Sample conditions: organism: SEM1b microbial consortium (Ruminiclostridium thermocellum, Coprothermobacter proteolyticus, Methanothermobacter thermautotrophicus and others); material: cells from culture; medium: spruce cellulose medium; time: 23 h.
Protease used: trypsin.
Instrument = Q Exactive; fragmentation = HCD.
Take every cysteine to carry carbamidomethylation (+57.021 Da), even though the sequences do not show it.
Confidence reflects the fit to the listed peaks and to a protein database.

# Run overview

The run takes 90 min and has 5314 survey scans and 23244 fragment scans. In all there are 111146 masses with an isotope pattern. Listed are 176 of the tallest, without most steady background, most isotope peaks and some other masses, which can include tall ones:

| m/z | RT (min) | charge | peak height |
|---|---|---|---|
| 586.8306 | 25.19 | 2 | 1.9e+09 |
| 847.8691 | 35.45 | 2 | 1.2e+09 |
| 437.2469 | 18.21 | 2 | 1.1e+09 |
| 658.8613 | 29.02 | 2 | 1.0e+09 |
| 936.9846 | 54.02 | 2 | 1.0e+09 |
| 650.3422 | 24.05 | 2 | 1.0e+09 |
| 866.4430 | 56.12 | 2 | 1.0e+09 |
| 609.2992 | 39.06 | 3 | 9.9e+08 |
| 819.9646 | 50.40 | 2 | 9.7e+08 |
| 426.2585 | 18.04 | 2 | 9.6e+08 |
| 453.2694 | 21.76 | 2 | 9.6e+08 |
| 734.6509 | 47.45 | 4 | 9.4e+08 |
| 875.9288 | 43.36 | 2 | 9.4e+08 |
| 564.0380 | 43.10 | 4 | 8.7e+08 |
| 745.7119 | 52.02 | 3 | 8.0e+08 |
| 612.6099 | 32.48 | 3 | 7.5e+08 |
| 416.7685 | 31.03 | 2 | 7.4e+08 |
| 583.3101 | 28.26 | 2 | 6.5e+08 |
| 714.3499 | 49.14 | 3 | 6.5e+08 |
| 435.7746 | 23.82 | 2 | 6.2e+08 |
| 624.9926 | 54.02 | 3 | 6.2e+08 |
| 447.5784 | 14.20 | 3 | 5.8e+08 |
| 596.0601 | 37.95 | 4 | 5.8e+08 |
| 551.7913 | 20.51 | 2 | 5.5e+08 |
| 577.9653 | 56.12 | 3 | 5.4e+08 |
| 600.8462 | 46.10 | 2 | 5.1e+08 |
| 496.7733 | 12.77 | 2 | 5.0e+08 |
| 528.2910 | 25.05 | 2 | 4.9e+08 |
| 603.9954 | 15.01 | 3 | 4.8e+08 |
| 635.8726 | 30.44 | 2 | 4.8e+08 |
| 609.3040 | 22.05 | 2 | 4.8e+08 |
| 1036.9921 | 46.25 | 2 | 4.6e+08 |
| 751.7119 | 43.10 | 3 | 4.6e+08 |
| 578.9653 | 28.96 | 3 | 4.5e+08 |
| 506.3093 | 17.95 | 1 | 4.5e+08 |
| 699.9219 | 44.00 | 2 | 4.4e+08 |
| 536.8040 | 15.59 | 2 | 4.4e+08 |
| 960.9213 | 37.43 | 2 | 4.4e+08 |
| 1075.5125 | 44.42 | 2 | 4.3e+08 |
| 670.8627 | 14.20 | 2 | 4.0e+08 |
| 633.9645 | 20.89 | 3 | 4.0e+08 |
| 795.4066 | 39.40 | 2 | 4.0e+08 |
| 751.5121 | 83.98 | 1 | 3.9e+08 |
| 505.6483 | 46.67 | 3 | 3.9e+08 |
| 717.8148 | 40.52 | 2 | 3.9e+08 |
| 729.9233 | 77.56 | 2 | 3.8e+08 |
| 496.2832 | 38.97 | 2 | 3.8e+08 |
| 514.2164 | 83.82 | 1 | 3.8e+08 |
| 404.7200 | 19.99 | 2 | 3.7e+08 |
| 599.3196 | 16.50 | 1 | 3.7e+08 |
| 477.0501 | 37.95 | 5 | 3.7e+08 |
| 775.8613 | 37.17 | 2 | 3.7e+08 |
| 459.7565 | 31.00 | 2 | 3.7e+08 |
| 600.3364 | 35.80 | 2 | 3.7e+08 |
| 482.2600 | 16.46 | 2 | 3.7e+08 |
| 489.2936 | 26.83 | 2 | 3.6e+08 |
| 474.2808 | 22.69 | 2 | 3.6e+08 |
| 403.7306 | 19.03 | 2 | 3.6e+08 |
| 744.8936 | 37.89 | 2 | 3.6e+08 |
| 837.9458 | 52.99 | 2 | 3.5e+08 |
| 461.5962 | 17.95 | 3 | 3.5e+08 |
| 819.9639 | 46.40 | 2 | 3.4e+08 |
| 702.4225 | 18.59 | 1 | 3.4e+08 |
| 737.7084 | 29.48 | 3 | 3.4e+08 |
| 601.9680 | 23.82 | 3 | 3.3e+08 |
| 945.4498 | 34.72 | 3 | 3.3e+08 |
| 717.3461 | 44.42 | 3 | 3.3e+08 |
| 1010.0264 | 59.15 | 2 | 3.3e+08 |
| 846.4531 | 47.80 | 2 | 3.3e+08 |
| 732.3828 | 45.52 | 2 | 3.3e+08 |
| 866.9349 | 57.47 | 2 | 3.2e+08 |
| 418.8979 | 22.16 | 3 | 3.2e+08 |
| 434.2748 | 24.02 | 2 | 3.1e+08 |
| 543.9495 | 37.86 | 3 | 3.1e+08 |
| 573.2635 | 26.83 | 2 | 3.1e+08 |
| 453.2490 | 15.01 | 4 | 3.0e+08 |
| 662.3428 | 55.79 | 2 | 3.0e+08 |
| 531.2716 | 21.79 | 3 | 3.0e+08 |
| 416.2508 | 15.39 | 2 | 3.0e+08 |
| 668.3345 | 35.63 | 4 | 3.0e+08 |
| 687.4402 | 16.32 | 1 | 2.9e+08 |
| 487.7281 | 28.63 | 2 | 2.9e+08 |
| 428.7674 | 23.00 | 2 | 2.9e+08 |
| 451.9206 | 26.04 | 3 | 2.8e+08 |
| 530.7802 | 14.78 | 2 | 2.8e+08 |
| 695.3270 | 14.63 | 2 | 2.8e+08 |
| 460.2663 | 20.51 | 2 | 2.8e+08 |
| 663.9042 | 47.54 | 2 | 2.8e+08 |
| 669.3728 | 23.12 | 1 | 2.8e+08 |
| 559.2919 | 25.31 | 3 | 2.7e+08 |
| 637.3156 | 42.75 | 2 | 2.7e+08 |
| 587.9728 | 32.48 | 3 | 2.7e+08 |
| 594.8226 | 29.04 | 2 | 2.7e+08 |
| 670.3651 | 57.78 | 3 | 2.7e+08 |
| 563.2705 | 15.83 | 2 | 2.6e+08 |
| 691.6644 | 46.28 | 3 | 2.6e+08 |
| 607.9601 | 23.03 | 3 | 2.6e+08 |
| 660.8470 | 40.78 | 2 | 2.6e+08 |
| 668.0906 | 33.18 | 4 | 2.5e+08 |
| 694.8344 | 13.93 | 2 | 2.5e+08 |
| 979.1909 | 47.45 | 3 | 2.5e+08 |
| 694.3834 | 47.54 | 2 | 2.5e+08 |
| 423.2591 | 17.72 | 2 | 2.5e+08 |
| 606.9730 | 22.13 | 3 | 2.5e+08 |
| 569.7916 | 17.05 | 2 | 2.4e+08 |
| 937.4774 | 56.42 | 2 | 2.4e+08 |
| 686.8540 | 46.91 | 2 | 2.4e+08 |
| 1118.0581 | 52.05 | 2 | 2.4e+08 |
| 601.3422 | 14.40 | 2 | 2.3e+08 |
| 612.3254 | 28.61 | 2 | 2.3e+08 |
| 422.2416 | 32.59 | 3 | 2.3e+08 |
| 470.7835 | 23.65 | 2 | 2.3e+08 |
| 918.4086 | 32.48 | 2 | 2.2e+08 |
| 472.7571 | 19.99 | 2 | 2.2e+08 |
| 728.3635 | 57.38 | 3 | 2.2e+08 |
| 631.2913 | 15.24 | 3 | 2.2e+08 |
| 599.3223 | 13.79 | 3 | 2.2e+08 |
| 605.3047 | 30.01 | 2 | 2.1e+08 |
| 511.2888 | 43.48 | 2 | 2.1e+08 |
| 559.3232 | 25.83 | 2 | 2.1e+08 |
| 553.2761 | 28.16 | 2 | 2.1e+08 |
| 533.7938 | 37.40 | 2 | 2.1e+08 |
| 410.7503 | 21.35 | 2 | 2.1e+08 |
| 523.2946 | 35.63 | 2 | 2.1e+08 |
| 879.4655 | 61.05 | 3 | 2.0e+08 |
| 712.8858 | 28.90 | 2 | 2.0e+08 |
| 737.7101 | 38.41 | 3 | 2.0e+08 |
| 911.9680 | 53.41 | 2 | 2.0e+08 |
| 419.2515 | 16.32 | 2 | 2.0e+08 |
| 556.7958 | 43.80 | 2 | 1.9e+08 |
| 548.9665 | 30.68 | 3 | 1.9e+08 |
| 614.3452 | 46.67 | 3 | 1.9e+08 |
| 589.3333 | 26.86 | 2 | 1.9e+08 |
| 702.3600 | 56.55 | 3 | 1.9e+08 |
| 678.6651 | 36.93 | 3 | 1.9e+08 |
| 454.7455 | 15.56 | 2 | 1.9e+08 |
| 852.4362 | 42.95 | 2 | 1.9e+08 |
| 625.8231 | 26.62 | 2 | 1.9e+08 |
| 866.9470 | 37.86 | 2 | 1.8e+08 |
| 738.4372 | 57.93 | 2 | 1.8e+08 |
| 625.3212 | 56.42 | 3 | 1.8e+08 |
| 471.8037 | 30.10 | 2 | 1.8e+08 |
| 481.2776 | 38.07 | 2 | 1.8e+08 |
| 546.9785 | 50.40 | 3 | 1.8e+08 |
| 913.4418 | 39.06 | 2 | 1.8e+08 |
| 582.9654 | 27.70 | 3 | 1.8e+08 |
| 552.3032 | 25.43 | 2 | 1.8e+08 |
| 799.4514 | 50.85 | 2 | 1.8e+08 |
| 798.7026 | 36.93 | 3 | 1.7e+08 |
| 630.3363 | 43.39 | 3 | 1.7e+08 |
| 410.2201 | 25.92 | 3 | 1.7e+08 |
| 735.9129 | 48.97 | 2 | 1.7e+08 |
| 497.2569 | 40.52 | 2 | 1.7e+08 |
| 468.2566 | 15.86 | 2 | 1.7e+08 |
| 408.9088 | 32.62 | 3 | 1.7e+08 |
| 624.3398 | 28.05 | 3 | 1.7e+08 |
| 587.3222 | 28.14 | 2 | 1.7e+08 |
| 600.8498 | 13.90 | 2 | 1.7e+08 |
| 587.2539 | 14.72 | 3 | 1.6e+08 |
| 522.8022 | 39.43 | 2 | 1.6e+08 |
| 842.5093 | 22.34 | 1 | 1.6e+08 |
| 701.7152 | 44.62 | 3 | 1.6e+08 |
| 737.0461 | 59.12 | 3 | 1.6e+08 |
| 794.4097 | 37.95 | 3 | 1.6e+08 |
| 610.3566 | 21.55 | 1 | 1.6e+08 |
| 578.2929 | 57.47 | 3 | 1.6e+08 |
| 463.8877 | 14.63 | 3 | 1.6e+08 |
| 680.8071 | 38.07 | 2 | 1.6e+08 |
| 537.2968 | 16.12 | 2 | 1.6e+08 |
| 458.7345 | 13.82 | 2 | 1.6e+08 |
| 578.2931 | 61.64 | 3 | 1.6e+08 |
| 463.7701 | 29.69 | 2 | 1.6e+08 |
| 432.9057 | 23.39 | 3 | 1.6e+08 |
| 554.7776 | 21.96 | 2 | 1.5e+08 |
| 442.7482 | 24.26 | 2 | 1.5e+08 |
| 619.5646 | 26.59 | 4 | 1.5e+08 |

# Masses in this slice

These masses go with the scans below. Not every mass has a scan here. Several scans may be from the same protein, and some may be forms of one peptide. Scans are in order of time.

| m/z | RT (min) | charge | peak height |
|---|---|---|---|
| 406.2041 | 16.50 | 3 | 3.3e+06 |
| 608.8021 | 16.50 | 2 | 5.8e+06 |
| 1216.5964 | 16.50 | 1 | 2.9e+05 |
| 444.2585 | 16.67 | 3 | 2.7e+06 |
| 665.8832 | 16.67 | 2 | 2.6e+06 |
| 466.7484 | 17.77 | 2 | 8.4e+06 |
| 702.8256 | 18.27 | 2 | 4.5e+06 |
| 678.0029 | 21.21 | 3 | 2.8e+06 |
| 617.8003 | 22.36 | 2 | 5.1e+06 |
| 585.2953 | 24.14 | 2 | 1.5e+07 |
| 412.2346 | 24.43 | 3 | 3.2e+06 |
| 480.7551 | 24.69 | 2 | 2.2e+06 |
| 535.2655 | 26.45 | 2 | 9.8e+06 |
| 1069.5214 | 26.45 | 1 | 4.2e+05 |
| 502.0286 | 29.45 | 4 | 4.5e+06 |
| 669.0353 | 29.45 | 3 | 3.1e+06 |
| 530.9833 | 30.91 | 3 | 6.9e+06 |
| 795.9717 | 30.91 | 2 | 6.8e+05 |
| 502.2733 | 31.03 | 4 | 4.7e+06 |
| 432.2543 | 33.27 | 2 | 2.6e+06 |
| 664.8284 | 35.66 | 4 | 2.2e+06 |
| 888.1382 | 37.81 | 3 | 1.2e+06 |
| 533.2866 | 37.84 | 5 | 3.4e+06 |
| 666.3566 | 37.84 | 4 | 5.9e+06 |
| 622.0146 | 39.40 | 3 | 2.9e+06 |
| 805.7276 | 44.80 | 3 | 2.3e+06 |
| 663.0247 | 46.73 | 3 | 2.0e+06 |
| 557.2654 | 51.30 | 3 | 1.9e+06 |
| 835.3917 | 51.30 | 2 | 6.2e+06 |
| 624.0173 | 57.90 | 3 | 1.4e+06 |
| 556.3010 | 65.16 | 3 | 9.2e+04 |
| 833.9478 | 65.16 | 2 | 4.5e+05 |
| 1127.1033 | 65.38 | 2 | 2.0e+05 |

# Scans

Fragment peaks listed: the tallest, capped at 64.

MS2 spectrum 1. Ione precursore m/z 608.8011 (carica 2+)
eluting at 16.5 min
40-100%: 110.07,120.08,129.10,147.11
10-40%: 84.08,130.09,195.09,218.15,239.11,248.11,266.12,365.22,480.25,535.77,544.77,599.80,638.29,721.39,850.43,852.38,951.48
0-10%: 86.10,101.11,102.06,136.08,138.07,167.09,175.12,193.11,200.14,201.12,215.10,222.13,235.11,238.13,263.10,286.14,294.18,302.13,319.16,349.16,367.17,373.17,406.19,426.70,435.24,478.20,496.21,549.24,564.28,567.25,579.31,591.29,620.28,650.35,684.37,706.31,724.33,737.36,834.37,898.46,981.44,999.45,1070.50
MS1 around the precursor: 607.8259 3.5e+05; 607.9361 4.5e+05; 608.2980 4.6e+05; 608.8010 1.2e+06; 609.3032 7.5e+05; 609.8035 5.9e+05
Peak labels: 147.11 y1, 218.15 y2, 365.22 y3, 480.25 y4, 579.31 y5, 650.35 y6, 721.39 y7, 850.43 y8, 951.48 y9, 544.77 y10++, 266.12 b3, 367.17 b4, 496.21 b5, 567.25 b6, 638.29 b7, 737.36 b8, 852.38 b9, 426.70 b9++, 999.45 b10, 129.10 y1-H2O, 130.09 y1-NH3, 200.14 y2-H2O, 201.12 y2-NH3, 535.77 y10-H2O++, 564.28 y11-H2O++, 248.11 b3-H2O, 349.16 b4-H2O, 478.20 b5-H2O, 549.24 b6-H2O, 620.28 b7-H2O, 834.37 b9-H2O, 981.44 b10-H2O, 238.13 a3, 599.80 p-H2O++, 167.09 internal GH-CO, 195.09 internal GH, 215.10 internal VD, 235.11 internal DF-CO, 239.11 internal HT, 263.10 internal DF, 286.14 internal AVD, 302.13 internal TEA, 373.17 internal TEAA, 84.08 imm(K-NH3), 101.11 imm(K), 102.06 imm(E), 110.07 imm(H), 120.08 imm(F)
Best hit: AGHTEAAVDFAK (99%)
Source protein: Riboflavin biosynthesis protein RibBA (ribBA, A3DBL8, Acetivibrio thermocellus)

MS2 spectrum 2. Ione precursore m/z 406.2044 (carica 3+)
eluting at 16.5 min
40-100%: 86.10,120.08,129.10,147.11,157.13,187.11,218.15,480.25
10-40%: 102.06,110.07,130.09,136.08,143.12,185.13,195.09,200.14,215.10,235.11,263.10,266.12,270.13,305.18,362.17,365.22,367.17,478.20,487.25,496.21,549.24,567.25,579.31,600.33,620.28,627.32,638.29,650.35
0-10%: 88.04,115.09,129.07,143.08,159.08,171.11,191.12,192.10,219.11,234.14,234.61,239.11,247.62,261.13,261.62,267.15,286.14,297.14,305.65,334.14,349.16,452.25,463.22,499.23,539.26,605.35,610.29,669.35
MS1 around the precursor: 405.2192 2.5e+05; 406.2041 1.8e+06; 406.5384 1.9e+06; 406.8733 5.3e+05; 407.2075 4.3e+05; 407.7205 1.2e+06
The same neutral mass as scan 1, in a different charge state and at about the same time. Recurring here: that scan's b6, b7, y1, y2, y3, y4, y5 and y6.
Peak labels: 147.11 y1, 218.15 y2, 365.22 y3, 480.25 y4, 579.31 y5, 650.35 y6, 129.07 b2, 266.12 b3, 367.17 b4, 496.21 b5, 567.25 b6, 638.29 b7, 129.10 y1-H2O, 130.09 y1-NH3, 200.14 y2-H2O, 463.22 y4-NH3, 349.16 b4-H2O, 478.20 b5-H2O, 549.24 b6-H2O, 620.28 b7-H2O, 539.26 a6, 610.29 a7, 115.09 internal AA-CO, 143.08 internal AA, 143.12 internal AV-CO, 171.11 internal AV, 187.11 internal VD-CO, 191.12 internal FA-CO, 195.09 internal GH, 215.10 internal VD, 219.11 internal FA, 235.11 internal DF-CO, 239.11 internal HT, 263.10 internal DF, 286.14 internal AVD, 334.14 internal DFA, 362.17 internal VDF, 88.04 imm(D), 102.06 imm(E), 110.07 imm(H), 120.08 imm(F)
Best hit: AGHTEAAVDFAK (99%)
Source protein: Riboflavin biosynthesis protein RibBA (ribBA, A3DBL8, Acetivibrio thermocellus)

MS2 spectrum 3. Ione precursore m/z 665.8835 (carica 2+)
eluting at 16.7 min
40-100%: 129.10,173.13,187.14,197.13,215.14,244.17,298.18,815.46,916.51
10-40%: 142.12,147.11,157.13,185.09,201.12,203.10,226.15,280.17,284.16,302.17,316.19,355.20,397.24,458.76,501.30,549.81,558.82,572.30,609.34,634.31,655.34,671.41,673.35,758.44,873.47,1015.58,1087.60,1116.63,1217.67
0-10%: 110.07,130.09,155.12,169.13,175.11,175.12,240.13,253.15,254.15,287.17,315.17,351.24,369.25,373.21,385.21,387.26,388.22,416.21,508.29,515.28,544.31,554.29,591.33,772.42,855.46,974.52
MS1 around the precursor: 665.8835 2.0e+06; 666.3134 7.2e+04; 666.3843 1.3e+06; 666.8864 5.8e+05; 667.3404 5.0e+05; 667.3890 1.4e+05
Peak labels: 147.11 y1, 244.17 y2, 373.21 y3, 501.30 y4, 671.41 y6, 758.44 y7, 815.46 y8, 916.51 y9, 458.76 y9++, 1015.58 y10, 508.29 y10++, 1116.63 y11, 558.82 y11++, 1217.67 y12, 609.34 y12++, 215.14 b2, 316.19 b3, 1087.60 b11, 129.10 y1-H2O, 130.09 y1-NH3, 226.15 y2-H2O, 355.20 y3-H2O, 549.81 y11-H2O++, 197.13 b2-H2O, 298.18 b3-H2O, 397.24 b4-H2O, 187.14 a2, 173.13 internal TV-CO, 175.11 internal TT-CO, 185.09 internal TT-H2O, 201.12 internal TV, 203.10 internal TT, 284.16 internal TTV-H2O, 302.17 internal TTV, 315.17 internal GSGI
Best hit: ITTVTGSGIKEPK (99%)
Source protein: Ion-translocating oxidoreductase complex subunit C (rnfC, F4LQL2, Tepidanaerobacter acetatoxydans)

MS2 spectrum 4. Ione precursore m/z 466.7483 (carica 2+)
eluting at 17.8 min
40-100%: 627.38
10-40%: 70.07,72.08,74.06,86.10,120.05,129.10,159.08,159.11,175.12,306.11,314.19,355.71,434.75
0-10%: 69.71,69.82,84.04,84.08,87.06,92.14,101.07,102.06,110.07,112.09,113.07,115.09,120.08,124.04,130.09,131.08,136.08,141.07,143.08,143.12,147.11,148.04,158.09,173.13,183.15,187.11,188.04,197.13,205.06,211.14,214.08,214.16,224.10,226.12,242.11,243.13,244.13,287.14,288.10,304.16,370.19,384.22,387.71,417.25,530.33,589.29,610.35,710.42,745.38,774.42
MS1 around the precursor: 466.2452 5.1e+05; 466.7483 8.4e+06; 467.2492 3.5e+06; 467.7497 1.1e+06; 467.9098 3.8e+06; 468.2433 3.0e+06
Peak labels: 175.12 y1, 304.16 y2, 417.25 y3, 530.33 y4, 627.38 y5, 314.19 y5++, 774.42 y6, 387.71 y6++, 159.08 b2, 306.11 b3, 158.09 y1-NH3, 287.14 y2-NH3, 610.35 y5-NH3, 710.42 y6-CH4SO, 355.71 y6-CH4SO++, 141.07 b2-H2O, 242.11 b3-CH4SO, 288.10 b3-H2O, 74.06 a1, 131.08 a2, 434.75 p-CH4SO++, 183.15 internal PL-CO, 205.06 internal GM[Oxidation], 211.14 internal PL, 243.13 internal IE, 70.07 imm(P), 84.04 imm(E-H2O), 86.10 imm(L/I), 102.06 imm(E), 112.09 imm(R-NH3)
Best hit: TGM[Oxidation]PLIER (99%)
Source protein: Ion-translocating oxidoreductase complex subunit C (rnfC, F4LQL2, Tepidanaerobacter acetatoxydans)

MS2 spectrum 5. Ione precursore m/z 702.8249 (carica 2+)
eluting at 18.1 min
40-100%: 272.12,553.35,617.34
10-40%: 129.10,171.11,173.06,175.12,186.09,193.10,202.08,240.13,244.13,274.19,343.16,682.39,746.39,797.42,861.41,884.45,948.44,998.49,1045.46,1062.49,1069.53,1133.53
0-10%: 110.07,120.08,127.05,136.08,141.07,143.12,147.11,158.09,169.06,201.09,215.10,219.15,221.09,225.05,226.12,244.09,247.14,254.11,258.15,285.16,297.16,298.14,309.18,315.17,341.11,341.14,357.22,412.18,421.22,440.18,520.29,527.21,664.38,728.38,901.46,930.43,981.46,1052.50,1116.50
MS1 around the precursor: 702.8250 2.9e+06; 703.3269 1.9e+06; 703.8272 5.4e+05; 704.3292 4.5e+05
Peak labels: 175.12 y1, 274.19 y2, 421.22 y3, 520.29 y4, 617.34 y5, 746.39 y6, 861.41 y7, 948.44 y8, 1062.49 y9, 1133.53 y10, 173.06 b2, 272.12 b3, 343.16 b4, 158.09 y1-NH3, 357.22 y3-CH4SO, 553.35 y5-CH4SO, 682.39 y6-CH4SO, 728.38 y6-H2O, 797.42 y7-CH4SO, 884.45 y8-CH4SO, 930.43 y8-H2O, 998.49 y9-CH4SO, 1045.46 y9-NH3, 1069.53 y10-CH4SO, 1116.50 y10-NH3, 254.11 b3-H2O, 440.18 b5-NH3, 527.21 b6-NH3, 244.13 a3, 315.17 a4, 143.12 internal VA-CO, 171.11 internal VA, 186.09 internal AN, 202.08 internal NS, 215.10 internal DV, 285.16 internal VAN
Best hit: GDVANSDEPVM[Oxidation]VR (99%)
Source protein: Riboflavin biosynthesis protein RibBA (ribBA, A3DBL8, Acetivibrio thermocellus)

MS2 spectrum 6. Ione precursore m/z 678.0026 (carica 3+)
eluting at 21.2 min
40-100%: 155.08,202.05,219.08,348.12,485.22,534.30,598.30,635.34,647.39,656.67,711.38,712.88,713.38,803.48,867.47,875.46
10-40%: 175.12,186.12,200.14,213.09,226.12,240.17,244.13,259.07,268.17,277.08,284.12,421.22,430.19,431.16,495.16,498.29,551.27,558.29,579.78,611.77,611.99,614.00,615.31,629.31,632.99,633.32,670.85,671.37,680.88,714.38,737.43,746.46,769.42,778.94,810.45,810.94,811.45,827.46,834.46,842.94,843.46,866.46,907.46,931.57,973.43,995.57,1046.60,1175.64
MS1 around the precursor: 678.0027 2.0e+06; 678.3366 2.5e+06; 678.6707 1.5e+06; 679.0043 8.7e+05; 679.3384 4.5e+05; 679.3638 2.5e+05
Peak labels: 175.12 y1, 485.22 y3, 598.30 y4, 711.38 y5, 810.45 y6, 867.47 y7, 995.57 y8, 498.29 y8++, 712.88 y12++, 769.42 y13++, 495.16 b4, 611.77 b11++, 421.22 y3-CH4SO, 534.30 y4-CH4SO, 647.39 y5-CH4SO, 746.46 y6-CH4SO, 803.48 y7-CH4SO, 931.57 y8-CH4SO, 1046.60 y9-CH4SO, 1175.64 y10-CH4SO, 680.88 y12-CH4SO++, 737.43 y13-CH4SO++, 656.67 p-CH4SO+++, 430.19 internal GKED, 713.38 y12++ 13C
Best hit: AMEM[Dioxidation]IGKEDKGVLLYM[Oxidation]R (60%); or AM[Dioxidation]EMIGKEDKGVLLYM[Oxidation]R (25%)
Too few site-determining ions to place the modification firmly.
Source protein: Riboflavin biosynthesis protein RibBA (ribBA, A3DBL8, Acetivibrio thermocellus)

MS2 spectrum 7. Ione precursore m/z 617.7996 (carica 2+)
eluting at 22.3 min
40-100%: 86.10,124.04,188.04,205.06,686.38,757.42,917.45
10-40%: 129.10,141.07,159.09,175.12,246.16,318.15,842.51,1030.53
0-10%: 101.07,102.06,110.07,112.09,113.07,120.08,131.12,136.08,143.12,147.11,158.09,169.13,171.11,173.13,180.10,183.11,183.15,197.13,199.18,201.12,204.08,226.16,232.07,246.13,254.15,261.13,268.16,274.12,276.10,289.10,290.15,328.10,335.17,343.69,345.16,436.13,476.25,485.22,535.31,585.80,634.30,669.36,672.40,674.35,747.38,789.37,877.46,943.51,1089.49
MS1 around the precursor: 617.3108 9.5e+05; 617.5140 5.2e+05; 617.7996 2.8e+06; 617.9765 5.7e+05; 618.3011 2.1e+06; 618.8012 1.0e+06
Peak labels: 175.12 y1, 246.16 y2, 476.25 y4, 686.38 y6, 343.69 y6++, 757.42 y7, 917.45 y8, 1030.53 y9, 205.06 b2, 318.15 b3, 158.09 y1-NH3, 669.36 y6-NH3, 141.07 b2-CH4SO, 254.15 b3-CH4SO, 485.22 b5-CH4SO, 290.15 a3, 585.80 p-CH4SO++, 204.08 internal CA-CO, 232.07 internal CA, 246.13 internal IC-CO, 261.13 internal M[Oxidation]I, 274.12 internal IC, 345.16 internal ICA, 86.10 imm(L/I), 102.06 imm(E), 112.09 imm(R-NH3)
Best hit: GM[Oxidation]ICAPITEAR (99%)
Source protein: Riboflavin biosynthesis protein RibBA (ribBA, A3DBL8, Acetivibrio thermocellus)

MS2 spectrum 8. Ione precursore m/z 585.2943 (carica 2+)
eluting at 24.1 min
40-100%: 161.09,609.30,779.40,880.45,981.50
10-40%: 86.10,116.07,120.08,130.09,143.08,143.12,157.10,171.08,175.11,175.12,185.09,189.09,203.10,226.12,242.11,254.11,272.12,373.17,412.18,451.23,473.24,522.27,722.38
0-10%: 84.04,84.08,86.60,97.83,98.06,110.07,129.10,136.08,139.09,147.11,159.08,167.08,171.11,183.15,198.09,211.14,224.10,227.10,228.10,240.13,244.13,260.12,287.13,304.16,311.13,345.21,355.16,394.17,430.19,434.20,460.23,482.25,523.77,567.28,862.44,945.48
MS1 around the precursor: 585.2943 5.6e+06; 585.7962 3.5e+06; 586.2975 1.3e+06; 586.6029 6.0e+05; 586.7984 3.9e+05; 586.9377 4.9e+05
Peak labels: 175.12 y1, 304.16 y2, 451.23 y3, 522.27 y4, 609.30 y5, 722.38 y6, 779.40 y7, 880.45 y8, 981.50 y9, 189.09 b2, 287.13 y2-NH3, 434.20 y3-NH3, 862.44 y8-H2O, 482.25 y9-H2O++, 171.08 b2-H2O, 272.12 b3-H2O, 373.17 b4-H2O, 430.19 b5-H2O, 161.09 a2, 143.12 internal GI-CO, 159.08 internal TG, 171.11 internal GI, 175.11 internal TT-CO, 185.09 internal TT-H2O, 203.10 internal TT, 242.11 internal TTG-H2O, 260.12 internal TTG, 84.04 imm(E-H2O), 86.10 imm(L/I), 120.08 imm(F)
Best hit: STTTGISAFER (99%)
Source protein: Riboflavin biosynthesis protein RibBA (ribBA, A3DBL8, Acetivibrio thermocellus)

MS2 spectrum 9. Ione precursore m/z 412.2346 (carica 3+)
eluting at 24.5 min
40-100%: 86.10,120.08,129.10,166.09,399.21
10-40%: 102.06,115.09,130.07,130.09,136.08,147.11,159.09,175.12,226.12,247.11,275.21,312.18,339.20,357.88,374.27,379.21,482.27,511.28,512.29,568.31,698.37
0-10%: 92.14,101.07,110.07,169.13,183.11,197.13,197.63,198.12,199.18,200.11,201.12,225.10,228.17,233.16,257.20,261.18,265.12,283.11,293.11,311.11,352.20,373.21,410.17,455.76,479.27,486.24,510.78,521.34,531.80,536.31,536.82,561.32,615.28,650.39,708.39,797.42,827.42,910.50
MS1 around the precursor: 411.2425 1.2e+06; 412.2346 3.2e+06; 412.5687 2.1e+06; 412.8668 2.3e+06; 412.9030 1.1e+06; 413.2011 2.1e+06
Peak labels: 147.11 y1, 275.21 y2, 374.27 y3, 521.34 y4, 261.18 y4++, 650.39 y5, 797.42 y6, 910.50 y7, 455.76 y7++, 568.31 y9++, 379.21 y9+++, 197.13 b2, 129.10 y1-H2O, 130.09 y1-NH3, 257.20 y2-H2O, 510.78 y8-H2O++, 511.28 y8-NH3++, 536.31 y9-CH4SO++, 169.13 a2, 339.20 internal PQL, 486.24 internal PQLM[Oxidation], 615.28 internal PQLM[Oxidation]E, 86.10 imm(L/I), 101.07 imm(Q), 102.06 imm(E), 120.08 imm(F), 536.82 y9-CH4SO++ 13C
Best hit: VPQLM[Oxidation]EFVKK (99%)
Source protein: Riboflavin biosynthesis protein RibBA (ribBA, A3DBL8, Acetivibrio thermocellus)

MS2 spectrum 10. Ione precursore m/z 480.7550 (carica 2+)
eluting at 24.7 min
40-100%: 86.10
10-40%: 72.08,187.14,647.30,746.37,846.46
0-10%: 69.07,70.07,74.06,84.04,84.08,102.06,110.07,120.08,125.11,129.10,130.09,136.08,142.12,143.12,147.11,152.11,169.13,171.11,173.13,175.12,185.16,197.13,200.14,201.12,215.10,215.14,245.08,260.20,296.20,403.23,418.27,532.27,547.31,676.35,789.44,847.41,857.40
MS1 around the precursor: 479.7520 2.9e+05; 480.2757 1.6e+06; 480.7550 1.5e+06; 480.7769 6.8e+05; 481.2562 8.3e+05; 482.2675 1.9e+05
Peak labels: 175.12 y1, 403.23 y3, 532.27 y4, 647.30 y5, 746.37 y6, 847.41 y7, 215.14 b2, 197.13 b2-H2O, 296.20 b3-H2O, 187.14 a2, 173.13 internal TV-CO, 201.12 internal TV, 215.10 internal VD, 245.08 internal DE, 72.08 imm(V), 74.06 imm(T), 84.04 imm(E-H2O), 86.10 imm(L/I), 102.06 imm(E)
Best hit: LTVDELDR (99%)
Source protein: Zinc protease, putative (COPRO5265_0537, B5Y7Z9, Coprothermobacter proteolyticus)

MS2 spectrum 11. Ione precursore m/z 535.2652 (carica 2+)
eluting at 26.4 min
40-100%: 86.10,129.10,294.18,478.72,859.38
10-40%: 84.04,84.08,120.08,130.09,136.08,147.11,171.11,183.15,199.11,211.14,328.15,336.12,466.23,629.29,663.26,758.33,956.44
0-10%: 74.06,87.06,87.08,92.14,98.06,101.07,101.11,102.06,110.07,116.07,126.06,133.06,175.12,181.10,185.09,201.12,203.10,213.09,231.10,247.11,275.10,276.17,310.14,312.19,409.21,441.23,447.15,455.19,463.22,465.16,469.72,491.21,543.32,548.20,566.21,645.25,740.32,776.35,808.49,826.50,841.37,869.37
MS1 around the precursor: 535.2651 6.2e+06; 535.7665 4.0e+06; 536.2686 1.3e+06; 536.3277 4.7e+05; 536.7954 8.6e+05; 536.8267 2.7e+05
Peak labels: 147.11 y1, 294.18 y2, 409.21 y3, 466.23 y4, 629.29 y5, 758.33 y6, 859.38 y7, 956.44 y8, 478.72 y8++, 211.14 b2, 312.19 b3, 441.23 b4, 776.35 b7, 129.10 y1-H2O, 130.09 y1-NH3, 276.17 y2-H2O, 740.32 y6-H2O, 841.37 y7-H2O, 469.72 y8-H2O++, 183.15 a2, 171.11 internal PT-CO, 181.10 internal PT-H2O, 199.11 internal PT, 203.10 internal TE-CO, 213.09 internal TE-H2O, 231.10 internal TE, 310.14 internal PTE-H2O, 328.15 internal PTE, 336.12 internal YGD, 465.16 internal EYGD, 491.21 internal PTEY, 663.26 internal PTEYGD, 74.06 imm(T), 84.04 imm(E-H2O), 84.08 imm(K-NH3), 86.10 imm(L/I), 101.11 imm(K), 102.06 imm(E), 120.08 imm(F), 136.08 imm(Y)
Best hit: LPTEYGDFK (99%)
Source protein: Riboflavin biosynthesis protein RibBA (ribBA, A3DBL8, Acetivibrio thermocellus)

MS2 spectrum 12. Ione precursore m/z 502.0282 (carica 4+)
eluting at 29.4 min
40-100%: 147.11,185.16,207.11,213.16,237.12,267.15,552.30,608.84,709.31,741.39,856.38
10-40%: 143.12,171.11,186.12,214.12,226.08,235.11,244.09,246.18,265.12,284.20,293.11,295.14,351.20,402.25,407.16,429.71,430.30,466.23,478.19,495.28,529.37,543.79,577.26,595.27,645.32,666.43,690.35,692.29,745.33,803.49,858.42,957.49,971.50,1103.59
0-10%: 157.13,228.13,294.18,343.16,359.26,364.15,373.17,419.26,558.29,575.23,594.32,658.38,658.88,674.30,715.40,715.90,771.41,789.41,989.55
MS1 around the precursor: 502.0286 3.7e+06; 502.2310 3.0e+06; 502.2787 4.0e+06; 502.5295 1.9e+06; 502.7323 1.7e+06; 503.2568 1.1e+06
Peak labels: 147.11 y1, 246.18 y2, 359.26 y3, 430.30 y4, 529.37 y5, 666.43 y6, 803.49 y7, 402.25 y7++, 989.55 y9, 495.28 y9++, 1103.59 y10, 552.30 y10++, 608.84 y11++, 658.38 y12++, 715.40 y13++, 213.16 b2, 284.20 b3, 690.35 b6, 789.41 b7, 543.79 y10-NH3++, 558.29 b5-H2O, 185.16 a2, 343.16 internal ENV, 364.15 internal AYE, 407.16 internal YEN, 478.19 internal AYEN, 658.88 y12++ 13C, 715.90 y13++ 13C
Best hit: IVAYENVINGEHHVALVK (99%)
Source protein: Riboflavin biosynthesis protein RibBA (ribBA, A3DBL8, Acetivibrio thermocellus)

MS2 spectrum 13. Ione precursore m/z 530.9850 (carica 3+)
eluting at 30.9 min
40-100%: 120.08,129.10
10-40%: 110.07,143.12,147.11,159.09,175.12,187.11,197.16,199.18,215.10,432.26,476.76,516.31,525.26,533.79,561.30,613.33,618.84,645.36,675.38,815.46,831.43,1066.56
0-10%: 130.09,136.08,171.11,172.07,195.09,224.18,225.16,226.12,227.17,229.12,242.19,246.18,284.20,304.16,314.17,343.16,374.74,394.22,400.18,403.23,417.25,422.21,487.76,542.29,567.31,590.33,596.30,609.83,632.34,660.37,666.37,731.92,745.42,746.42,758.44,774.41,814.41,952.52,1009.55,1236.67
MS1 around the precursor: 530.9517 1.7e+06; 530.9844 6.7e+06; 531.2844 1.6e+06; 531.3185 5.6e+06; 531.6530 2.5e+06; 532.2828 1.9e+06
Peak labels: 175.12 y1, 304.16 y2, 403.23 y3, 516.31 y4, 645.36 y5, 758.44 y6, 815.46 y7, 952.52 y8, 476.76 y8++, 1009.55 y9, 1066.56 y10, 533.79 y10++, 590.33 y11++, 1236.67 y12, 618.84 y12++, 675.38 y13++, 731.92 y14++, 242.19 b2, 417.25 b9++, 609.83 y12-H2O++, 666.37 y13-H2O++, 224.18 b2-H2O, 225.16 b2-NH3, 284.20 internal LIG, 110.07 imm(H)
Best hit: KLIGLGGHGLEIVER (99%)
Source protein: Riboflavin biosynthesis protein RibBA (ribBA, A3DBL8, Acetivibrio thermocellus)

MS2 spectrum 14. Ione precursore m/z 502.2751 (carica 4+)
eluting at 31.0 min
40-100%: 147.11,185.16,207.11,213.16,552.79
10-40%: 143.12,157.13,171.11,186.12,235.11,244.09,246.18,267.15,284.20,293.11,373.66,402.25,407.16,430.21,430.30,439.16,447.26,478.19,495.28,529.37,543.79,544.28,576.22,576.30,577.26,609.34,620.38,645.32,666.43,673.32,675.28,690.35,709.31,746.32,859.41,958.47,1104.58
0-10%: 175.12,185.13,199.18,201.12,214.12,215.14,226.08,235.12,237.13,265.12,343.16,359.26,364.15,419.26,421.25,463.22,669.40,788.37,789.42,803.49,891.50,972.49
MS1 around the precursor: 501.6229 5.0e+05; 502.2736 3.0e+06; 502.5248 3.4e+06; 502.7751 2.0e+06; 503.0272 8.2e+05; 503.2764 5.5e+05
Against scan 12, this peptide measures about 0.99 Da heavier. Shared peaks include scan 12's y2, y3, y4, y5, y6, y7, y7++ and y9++. Shifted by that mass, divided by the ion's charge: that scan's y10 to 1104.58, y10++ to 552.79, y11++ to 609.34.
Peak labels: 147.11 y1, 246.18 y2, 359.26 y3, 430.30 y4, 529.37 y5, 666.43 y6, 803.49 y7, 402.25 y7++, 495.28 y9++, 1104.58 y10, 552.79 y10++, 609.34 y11++, 213.16 b2, 284.20 b3, 447.26 b4, 576.30 b5, 690.35 b6, 543.79 y10-H2O++, 544.28 y10-NH3++, 673.32 b6-NH3, 185.16 a2, 419.26 a4, 143.12 internal VA-CO, 157.13 internal AL-CO, 171.11 internal VA, 185.13 internal AL, 186.12 internal NV-CO, 207.11 internal AY-CO, 214.12 internal NV, 226.08 internal EN-H2O, 235.11 internal AY, 237.13 internal HV, 244.09 internal EN, 265.12 internal YE-CO, 293.11 internal YE, 343.16 internal ENV, 364.15 internal AYE, 407.16 internal YEN, 421.25 internal HVAL, 439.16 internal N[Deamidated]GEH, 463.22 internal VAYE, 478.19 internal AYEN
Best hit: IVAYENVIN[Deamidated]GEHHVALVK (90%)
Source protein: Riboflavin biosynthesis protein RibBA (ribBA, A3DBL8, Acetivibrio thermocellus)

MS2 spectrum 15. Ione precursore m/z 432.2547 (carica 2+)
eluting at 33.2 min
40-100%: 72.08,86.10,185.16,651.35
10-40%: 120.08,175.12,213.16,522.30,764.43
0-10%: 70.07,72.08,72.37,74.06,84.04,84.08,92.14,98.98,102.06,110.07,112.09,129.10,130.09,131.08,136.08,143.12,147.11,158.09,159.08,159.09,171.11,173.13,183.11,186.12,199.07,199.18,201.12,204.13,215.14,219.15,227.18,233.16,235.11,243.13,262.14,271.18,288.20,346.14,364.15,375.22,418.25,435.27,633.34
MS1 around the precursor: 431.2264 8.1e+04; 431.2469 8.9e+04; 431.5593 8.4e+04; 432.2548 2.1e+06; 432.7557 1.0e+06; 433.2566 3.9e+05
Peak labels: 175.12 y1, 288.20 y2, 435.27 y3, 522.30 y4, 651.35 y5, 764.43 y6, 213.16 b2, 158.09 y1-NH3, 271.18 y2-NH3, 418.25 y3-NH3, 633.34 y5-H2O, 185.16 a2, 215.14 internal LE-CO, 235.11 internal SF, 243.13 internal LE, 346.14 internal ESF-H2O, 364.15 internal ESF, 72.08 imm(V), 84.04 imm(E-H2O), 86.10 imm(L/I), 102.06 imm(E), 112.09 imm(R-NH3), 120.08 imm(F)
Best hit: VLESFLR (99%)
Source protein: Zinc protease, putative (COPRO5265_0537, B5Y7Z9, Coprothermobacter proteolyticus)

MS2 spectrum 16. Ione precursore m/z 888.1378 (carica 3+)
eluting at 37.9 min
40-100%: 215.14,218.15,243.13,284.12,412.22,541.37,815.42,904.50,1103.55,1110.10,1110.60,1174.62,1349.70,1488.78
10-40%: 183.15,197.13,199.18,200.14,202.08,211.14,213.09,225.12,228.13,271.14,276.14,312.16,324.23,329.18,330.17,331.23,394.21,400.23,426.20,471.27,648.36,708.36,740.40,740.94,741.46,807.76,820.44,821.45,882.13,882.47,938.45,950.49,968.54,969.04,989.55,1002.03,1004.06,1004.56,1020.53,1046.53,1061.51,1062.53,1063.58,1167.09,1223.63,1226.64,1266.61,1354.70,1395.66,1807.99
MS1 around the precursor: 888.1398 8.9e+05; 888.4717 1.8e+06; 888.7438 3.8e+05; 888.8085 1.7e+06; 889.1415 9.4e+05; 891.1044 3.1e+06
Peak labels: 218.15 y2, 331.23 y3, 541.37 y5, 740.94 y13++, 1807.99 y16, 904.50 y16++, 968.54 y17++, 1004.06 y18++, 1110.10 y20++, 243.13 b2, 330.17 b3, 938.45 b17++, 1061.51 b19++, 200.14 y2-H2O, 225.12 b2-H2O, 312.16 b3-H2O, 426.20 b4-H2O, 215.14 a2, 882.13 p-H2O+++, 882.47 p-NH3+++, 284.12 internal PDA, 324.23 internal PLI, 412.22 internal LSNP, 969.04 y17++ 13C, 1004.56 y18++ 13C, 1110.60 y20++ 13C
Best hit: ELSNPDAKPDDFVRPGHVFPLIAK (90%)
Source protein: Riboflavin biosynthesis protein RibBA (ribBA, A3DBL8, Acetivibrio thermocellus)

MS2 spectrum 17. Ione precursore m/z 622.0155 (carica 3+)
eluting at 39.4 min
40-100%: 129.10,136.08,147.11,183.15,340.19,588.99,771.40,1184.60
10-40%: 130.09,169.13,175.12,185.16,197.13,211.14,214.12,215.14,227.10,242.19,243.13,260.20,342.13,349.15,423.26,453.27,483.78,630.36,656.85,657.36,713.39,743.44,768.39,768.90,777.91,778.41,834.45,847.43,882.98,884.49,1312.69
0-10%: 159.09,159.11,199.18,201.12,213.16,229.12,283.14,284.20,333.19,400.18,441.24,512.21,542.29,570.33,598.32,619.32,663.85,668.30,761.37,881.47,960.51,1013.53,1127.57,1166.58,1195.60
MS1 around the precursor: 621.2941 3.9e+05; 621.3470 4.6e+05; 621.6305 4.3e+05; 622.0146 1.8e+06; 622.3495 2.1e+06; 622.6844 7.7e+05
Peak labels: 147.11 y1, 260.20 y2, 423.26 y3, 570.33 y4, 657.36 y5, 771.40 y6, 884.49 y7, 1013.53 y8, 1127.57 y9, 1184.60 y10, 1312.69 y11, 656.85 y11++, 713.39 y12++, 777.91 y13++, 834.45 y14++, 882.98 y15++, 588.99 y15+++, 197.13 b2, 129.10 y1-H2O, 130.09 y1-NH3, 242.19 y2-H2O, 1166.58 y10-H2O, 768.90 y13-H2O++, 169.13 a2, 183.15 internal PI-CO, 211.14 internal PI, 215.14 internal IE-CO, 243.13 internal IE, 340.19 internal PIE, 349.15 internal NSF, 453.27 internal PIEI, 512.21 internal NSFY, 136.08 imm(Y), 778.41 y13++ 13C
Best hit: VPIEIKGNEINSFYLK (99%)
Source protein: Riboflavin biosynthesis protein RibBA (ribBA, A3DBL8, Acetivibrio thermocellus)

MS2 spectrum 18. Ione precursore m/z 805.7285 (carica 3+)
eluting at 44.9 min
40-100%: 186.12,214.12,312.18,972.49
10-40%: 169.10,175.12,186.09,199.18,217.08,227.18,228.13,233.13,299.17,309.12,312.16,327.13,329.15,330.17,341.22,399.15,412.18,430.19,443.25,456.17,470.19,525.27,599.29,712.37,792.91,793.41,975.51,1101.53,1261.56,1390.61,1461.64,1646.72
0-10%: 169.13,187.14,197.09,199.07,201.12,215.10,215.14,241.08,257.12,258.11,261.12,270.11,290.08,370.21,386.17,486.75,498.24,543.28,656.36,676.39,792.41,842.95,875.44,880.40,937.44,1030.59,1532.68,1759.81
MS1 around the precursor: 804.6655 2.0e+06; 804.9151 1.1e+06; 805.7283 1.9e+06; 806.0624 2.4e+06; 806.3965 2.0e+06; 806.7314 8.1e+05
Peak labels: 175.12 y1, 312.18 y2, 498.24 y4, 599.29 y5, 712.37 y6, 875.44 y7, 972.49 y8, 486.75 y8++, 1101.53 y9, 1261.56 y10, 1390.61 y11, 1461.64 y12, 1532.68 y13, 1646.72 y14, 228.13 b2, 257.12 internal NAA, 312.16 internal IDT-H2O, 330.17 internal IDT, 386.17 internal NAAE, 443.25 internal IDTI
Best hit: NIDTIIVNAAECEPYITADHR (85%); or NIDTIVINAAECEPYITADHR (15%)
These differ by one swap of neighbours.
Source protein: Ion-translocating oxidoreductase complex subunit C (rnfC, F4LQL2, Tepidanaerobacter acetatoxydans)

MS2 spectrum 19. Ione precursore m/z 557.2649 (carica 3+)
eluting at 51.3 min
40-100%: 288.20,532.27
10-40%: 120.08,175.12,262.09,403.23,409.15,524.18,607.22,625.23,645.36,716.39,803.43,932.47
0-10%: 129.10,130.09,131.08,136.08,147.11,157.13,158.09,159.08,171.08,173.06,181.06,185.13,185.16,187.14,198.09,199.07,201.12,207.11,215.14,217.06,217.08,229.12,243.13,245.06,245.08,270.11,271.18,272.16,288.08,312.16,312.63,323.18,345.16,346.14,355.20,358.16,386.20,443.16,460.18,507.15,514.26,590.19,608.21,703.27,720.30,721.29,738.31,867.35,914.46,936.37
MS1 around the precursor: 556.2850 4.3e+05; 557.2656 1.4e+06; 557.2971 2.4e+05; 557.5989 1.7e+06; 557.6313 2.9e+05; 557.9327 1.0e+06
Peak labels: 175.12 y1, 288.20 y2, 403.23 y3, 532.27 y4, 645.36 y5, 323.18 y5++, 716.39 y6, 803.43 y7, 932.47 y8, 262.09 b2, 409.15 b3, 524.18 b4, 625.23 b5, 738.31 b6, 867.35 b7, 158.09 y1-NH3, 271.18 y2-NH3, 386.20 y3-NH3, 514.26 y4-H2O, 914.46 y8-H2O, 198.09 b2-CH4SO, 245.06 b2-NH3, 345.16 b3-CH4SO, 460.18 b4-CH4SO, 507.15 b4-NH3, 607.22 b5-H2O, 720.30 b6-H2O, 936.37 b8-H2O, 131.08 internal SA-CO, 157.13 internal AI-CO, 159.08 internal SA, 185.13 internal AI, 187.14 internal TI-CO, 199.07 internal DT-H2O, 201.12 internal DI-CO, 215.14 internal TI, 217.08 internal DT, 229.12 internal DI, 243.13 internal IE, 245.08 internal ED, 272.16 internal SAI, 358.16 internal IED, 120.08 imm(F)
Best hit: M[Oxidation]NFDTIESAIEDIR (99%)
Source protein: Riboflavin biosynthesis protein RibBA (ribBA, A3DBL8, Acetivibrio thermocellus)

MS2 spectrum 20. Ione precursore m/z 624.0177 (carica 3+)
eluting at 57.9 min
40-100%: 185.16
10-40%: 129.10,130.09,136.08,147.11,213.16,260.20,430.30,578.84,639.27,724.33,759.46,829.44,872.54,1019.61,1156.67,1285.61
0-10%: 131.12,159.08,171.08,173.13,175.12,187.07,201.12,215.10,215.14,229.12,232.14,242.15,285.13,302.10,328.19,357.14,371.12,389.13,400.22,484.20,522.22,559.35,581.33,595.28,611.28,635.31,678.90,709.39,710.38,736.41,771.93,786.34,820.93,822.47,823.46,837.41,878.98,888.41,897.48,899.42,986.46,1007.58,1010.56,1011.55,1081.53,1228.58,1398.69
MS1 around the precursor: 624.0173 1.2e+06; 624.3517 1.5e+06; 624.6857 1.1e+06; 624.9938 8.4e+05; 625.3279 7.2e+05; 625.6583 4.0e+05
Peak labels: 147.11 y1, 260.20 y2, 430.30 y4, 559.35 y5, 759.46 y7, 872.54 y8, 1019.61 y9, 1156.67 y10, 578.84 y10++, 678.90 y12++, 736.41 y13++, 771.93 y14++, 829.44 y15++, 878.98 y16++, 213.16 b2, 328.19 b3, 129.10 y1-H2O, 130.09 y1-NH3, 820.93 y15-NH3++, 185.16 a2, 159.08 internal DA-CO, 173.13 internal SL-CO, 187.07 internal DA, 201.12 internal SL, 215.10 internal VD, 285.13 internal HF, 302.10 internal DAD, 389.13 internal DADS
Best hit: LVDADSLHFLSLEGLIK (99%)
Source protein: Amidophosphoribosyltransferase (purF, B5Y718, Coprothermobacter proteolyticus)
Likely interfering peptide: IDTSAFVESTLQSAYIK, 3+, precursor 624.99. Ions: 229.12 b2, 581.33 y5, 635.31 b6, 709.39 y6, 822.47 y7, 1010.56 y9

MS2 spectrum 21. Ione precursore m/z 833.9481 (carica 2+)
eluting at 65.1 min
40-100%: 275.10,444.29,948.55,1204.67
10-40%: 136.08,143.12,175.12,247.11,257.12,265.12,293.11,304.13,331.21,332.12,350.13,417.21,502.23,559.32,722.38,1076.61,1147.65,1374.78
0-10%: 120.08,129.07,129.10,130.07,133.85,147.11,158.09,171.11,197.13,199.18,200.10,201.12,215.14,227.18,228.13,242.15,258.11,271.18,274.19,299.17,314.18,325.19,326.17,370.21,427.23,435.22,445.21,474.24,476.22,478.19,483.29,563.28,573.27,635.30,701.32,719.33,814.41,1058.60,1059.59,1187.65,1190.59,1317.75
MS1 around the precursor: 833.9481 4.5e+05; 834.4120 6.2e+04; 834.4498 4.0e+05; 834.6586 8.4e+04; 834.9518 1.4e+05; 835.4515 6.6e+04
Peak labels: 175.12 y1, 274.19 y2, 331.21 y3, 444.29 y4, 559.32 y5, 722.38 y6, 948.55 y8, 1076.61 y9, 1147.65 y10, 1204.67 y11, 1317.75 y12, 1374.78 y13, 293.11 b2, 350.13 b3, 719.33 b7, 158.09 y1-NH3, 314.18 y3-NH3, 1058.60 y9-H2O, 1059.59 y9-NH3, 1187.65 y11-NH3, 275.10 b2-H2O, 332.12 b3-H2O, 445.21 b4-H2O, 502.23 b5-H2O, 573.27 b6-H2O, 701.32 b7-H2O, 814.41 b8-H2O, 265.12 a2, 129.07 internal GA, 143.12 internal GI-CO, 171.11 internal GI, 199.18 internal IL-CO, 200.10 internal AQ, 227.18 internal IL, 228.13 internal GIG, 242.15 internal QI, 257.12 internal GAQ, 299.17 internal GIGA, 370.21 internal IGAQ, 136.08 imm(Y)
Best hit: EYGIGAQILYDLGVR (99%)
Source protein: Riboflavin biosynthesis protein RibBA (ribBA, A3DBL8, Acetivibrio thermocellus)

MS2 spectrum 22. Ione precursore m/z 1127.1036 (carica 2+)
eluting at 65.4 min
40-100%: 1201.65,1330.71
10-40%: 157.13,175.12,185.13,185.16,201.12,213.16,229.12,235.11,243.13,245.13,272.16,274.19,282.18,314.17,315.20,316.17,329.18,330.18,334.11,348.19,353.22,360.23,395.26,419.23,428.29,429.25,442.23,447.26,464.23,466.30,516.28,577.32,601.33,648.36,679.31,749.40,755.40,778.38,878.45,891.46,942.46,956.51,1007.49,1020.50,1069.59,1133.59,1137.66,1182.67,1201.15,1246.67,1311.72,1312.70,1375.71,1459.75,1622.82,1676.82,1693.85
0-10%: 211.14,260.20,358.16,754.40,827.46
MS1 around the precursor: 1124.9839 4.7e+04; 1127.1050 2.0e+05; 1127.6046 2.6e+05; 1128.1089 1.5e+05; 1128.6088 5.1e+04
Peak labels: 464.23 y4, 577.32 y5, 648.36 y6, 749.40 y7, 878.45 y8, 1007.49 y9, 1330.71 y12, 1459.75 y13, 1622.82 y14, 1693.85 y15, 213.16 b2, 360.23 b3, 447.26 b4, 1312.70 y12-H2O, 1676.82 y15-NH3, 429.25 b4-H2O, 185.16 a2, 272.16 internal SLA, 330.18 internal LFS-H2O, 348.19 internal LFS, 419.23 internal FSLA
Best hit: VLFSLAYEPLLEETALSTEK (99%)
Source protein: Zinc protease, putative (COPRO5265_0537, B5Y7Z9, Coprothermobacter proteolyticus)

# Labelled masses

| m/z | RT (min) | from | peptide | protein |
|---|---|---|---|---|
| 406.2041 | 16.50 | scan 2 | AGHTEAAVDFAK | ribBA |
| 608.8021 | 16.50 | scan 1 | AGHTEAAVDFAK | ribBA |
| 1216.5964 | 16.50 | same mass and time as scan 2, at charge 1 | AGHTEAAVDFAK | ribBA |
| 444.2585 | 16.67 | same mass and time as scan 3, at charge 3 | ITTVTGSGIKEPK | rnfC |
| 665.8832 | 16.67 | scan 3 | ITTVTGSGIKEPK | rnfC |
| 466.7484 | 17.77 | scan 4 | TGM[Oxidation]PLIER | rnfC |
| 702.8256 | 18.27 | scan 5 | GDVANSDEPVM[Oxidation]VR | ribBA |
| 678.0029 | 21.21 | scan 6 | AMEM[Dioxidation]IGKEDKGVLLYM[Oxidation]R (site uncertain) | ribBA |
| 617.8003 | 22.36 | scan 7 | GM[Oxidation]ICAPITEAR | ribBA |
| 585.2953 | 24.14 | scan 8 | STTTGISAFER | ribBA |
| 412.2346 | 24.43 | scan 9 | VPQLM[Oxidation]EFVKK | ribBA |
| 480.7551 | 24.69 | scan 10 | LTVDELDR | Zinc protease, putative (B5Y7Z9) |
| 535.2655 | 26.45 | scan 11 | LPTEYGDFK | ribBA |
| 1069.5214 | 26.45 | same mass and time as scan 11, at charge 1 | LPTEYGDFK | ribBA |
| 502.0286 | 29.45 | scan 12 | IVAYENVINGEHHVALVK | ribBA |
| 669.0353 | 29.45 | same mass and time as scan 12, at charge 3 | IVAYENVINGEHHVALVK | ribBA |
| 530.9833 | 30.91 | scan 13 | KLIGLGGHGLEIVER | ribBA |
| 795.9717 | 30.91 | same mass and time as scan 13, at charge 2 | KLIGLGGHGLEIVER | ribBA |
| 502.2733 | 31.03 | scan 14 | IVAYENVIN[Deamidated]GEHHVALVK | ribBA |
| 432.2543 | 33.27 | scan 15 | VLESFLR | Zinc protease, putative (B5Y7Z9) |
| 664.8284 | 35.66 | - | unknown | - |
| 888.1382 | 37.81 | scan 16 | ELSNPDAKPDDFVRPGHVFPLIAK | ribBA |
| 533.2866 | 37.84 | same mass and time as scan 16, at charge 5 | ELSNPDAKPDDFVRPGHVFPLIAK | ribBA |
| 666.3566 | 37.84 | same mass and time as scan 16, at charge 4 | ELSNPDAKPDDFVRPGHVFPLIAK | ribBA |
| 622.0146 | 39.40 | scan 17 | VPIEIKGNEINSFYLK | ribBA |
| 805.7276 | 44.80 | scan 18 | NIDTIIVNAAECEPYITADHR | rnfC |
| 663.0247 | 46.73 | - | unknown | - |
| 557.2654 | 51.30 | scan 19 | M[Oxidation]NFDTIESAIEDIR | ribBA |
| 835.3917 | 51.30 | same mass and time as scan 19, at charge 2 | M[Oxidation]NFDTIESAIEDIR | ribBA |
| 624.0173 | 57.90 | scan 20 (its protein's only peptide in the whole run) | LVDADSLHFLSLEGLIK | purF (rests on one peptide) |
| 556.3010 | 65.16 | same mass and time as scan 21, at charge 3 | EYGIGAQILYDLGVR | ribBA |
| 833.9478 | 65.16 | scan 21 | EYGIGAQILYDLGVR | ribBA |
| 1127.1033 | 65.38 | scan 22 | VLFSLAYEPLLEETALSTEK | Zinc protease, putative (B5Y7Z9) |

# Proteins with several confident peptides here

- Scans 1, 2, 5, 6, 7, 8, 9, 11, 12, 13, 14, 16, 17, 19 and 21: 13 peptides of Riboflavin biosynthesis protein RibBA (ribBA, A3DBL8, Acetivibrio thermocellus). These scans cover residues 1-14, 54-64, 93-103, 109-132, 140-151, 174-183, 213-252, 277-293, 332-346 and 357-387 of its 413 residues.
- Scans 3, 4 and 18: 3 peptides of Ion-translocating oxidoreductase complex subunit C (rnfC, F4LQL2, Tepidanaerobacter acetatoxydans). These scans cover residues 154-174 and 278-298 of its 440 residues.
- Scans 10, 15 and 22: 3 peptides of Zinc protease, putative (COPRO5265_0537, B5Y7Z9, Coprothermobacter proteolyticus). These scans cover residues 100-119, 194-200 and 325-332 of its 402 residues.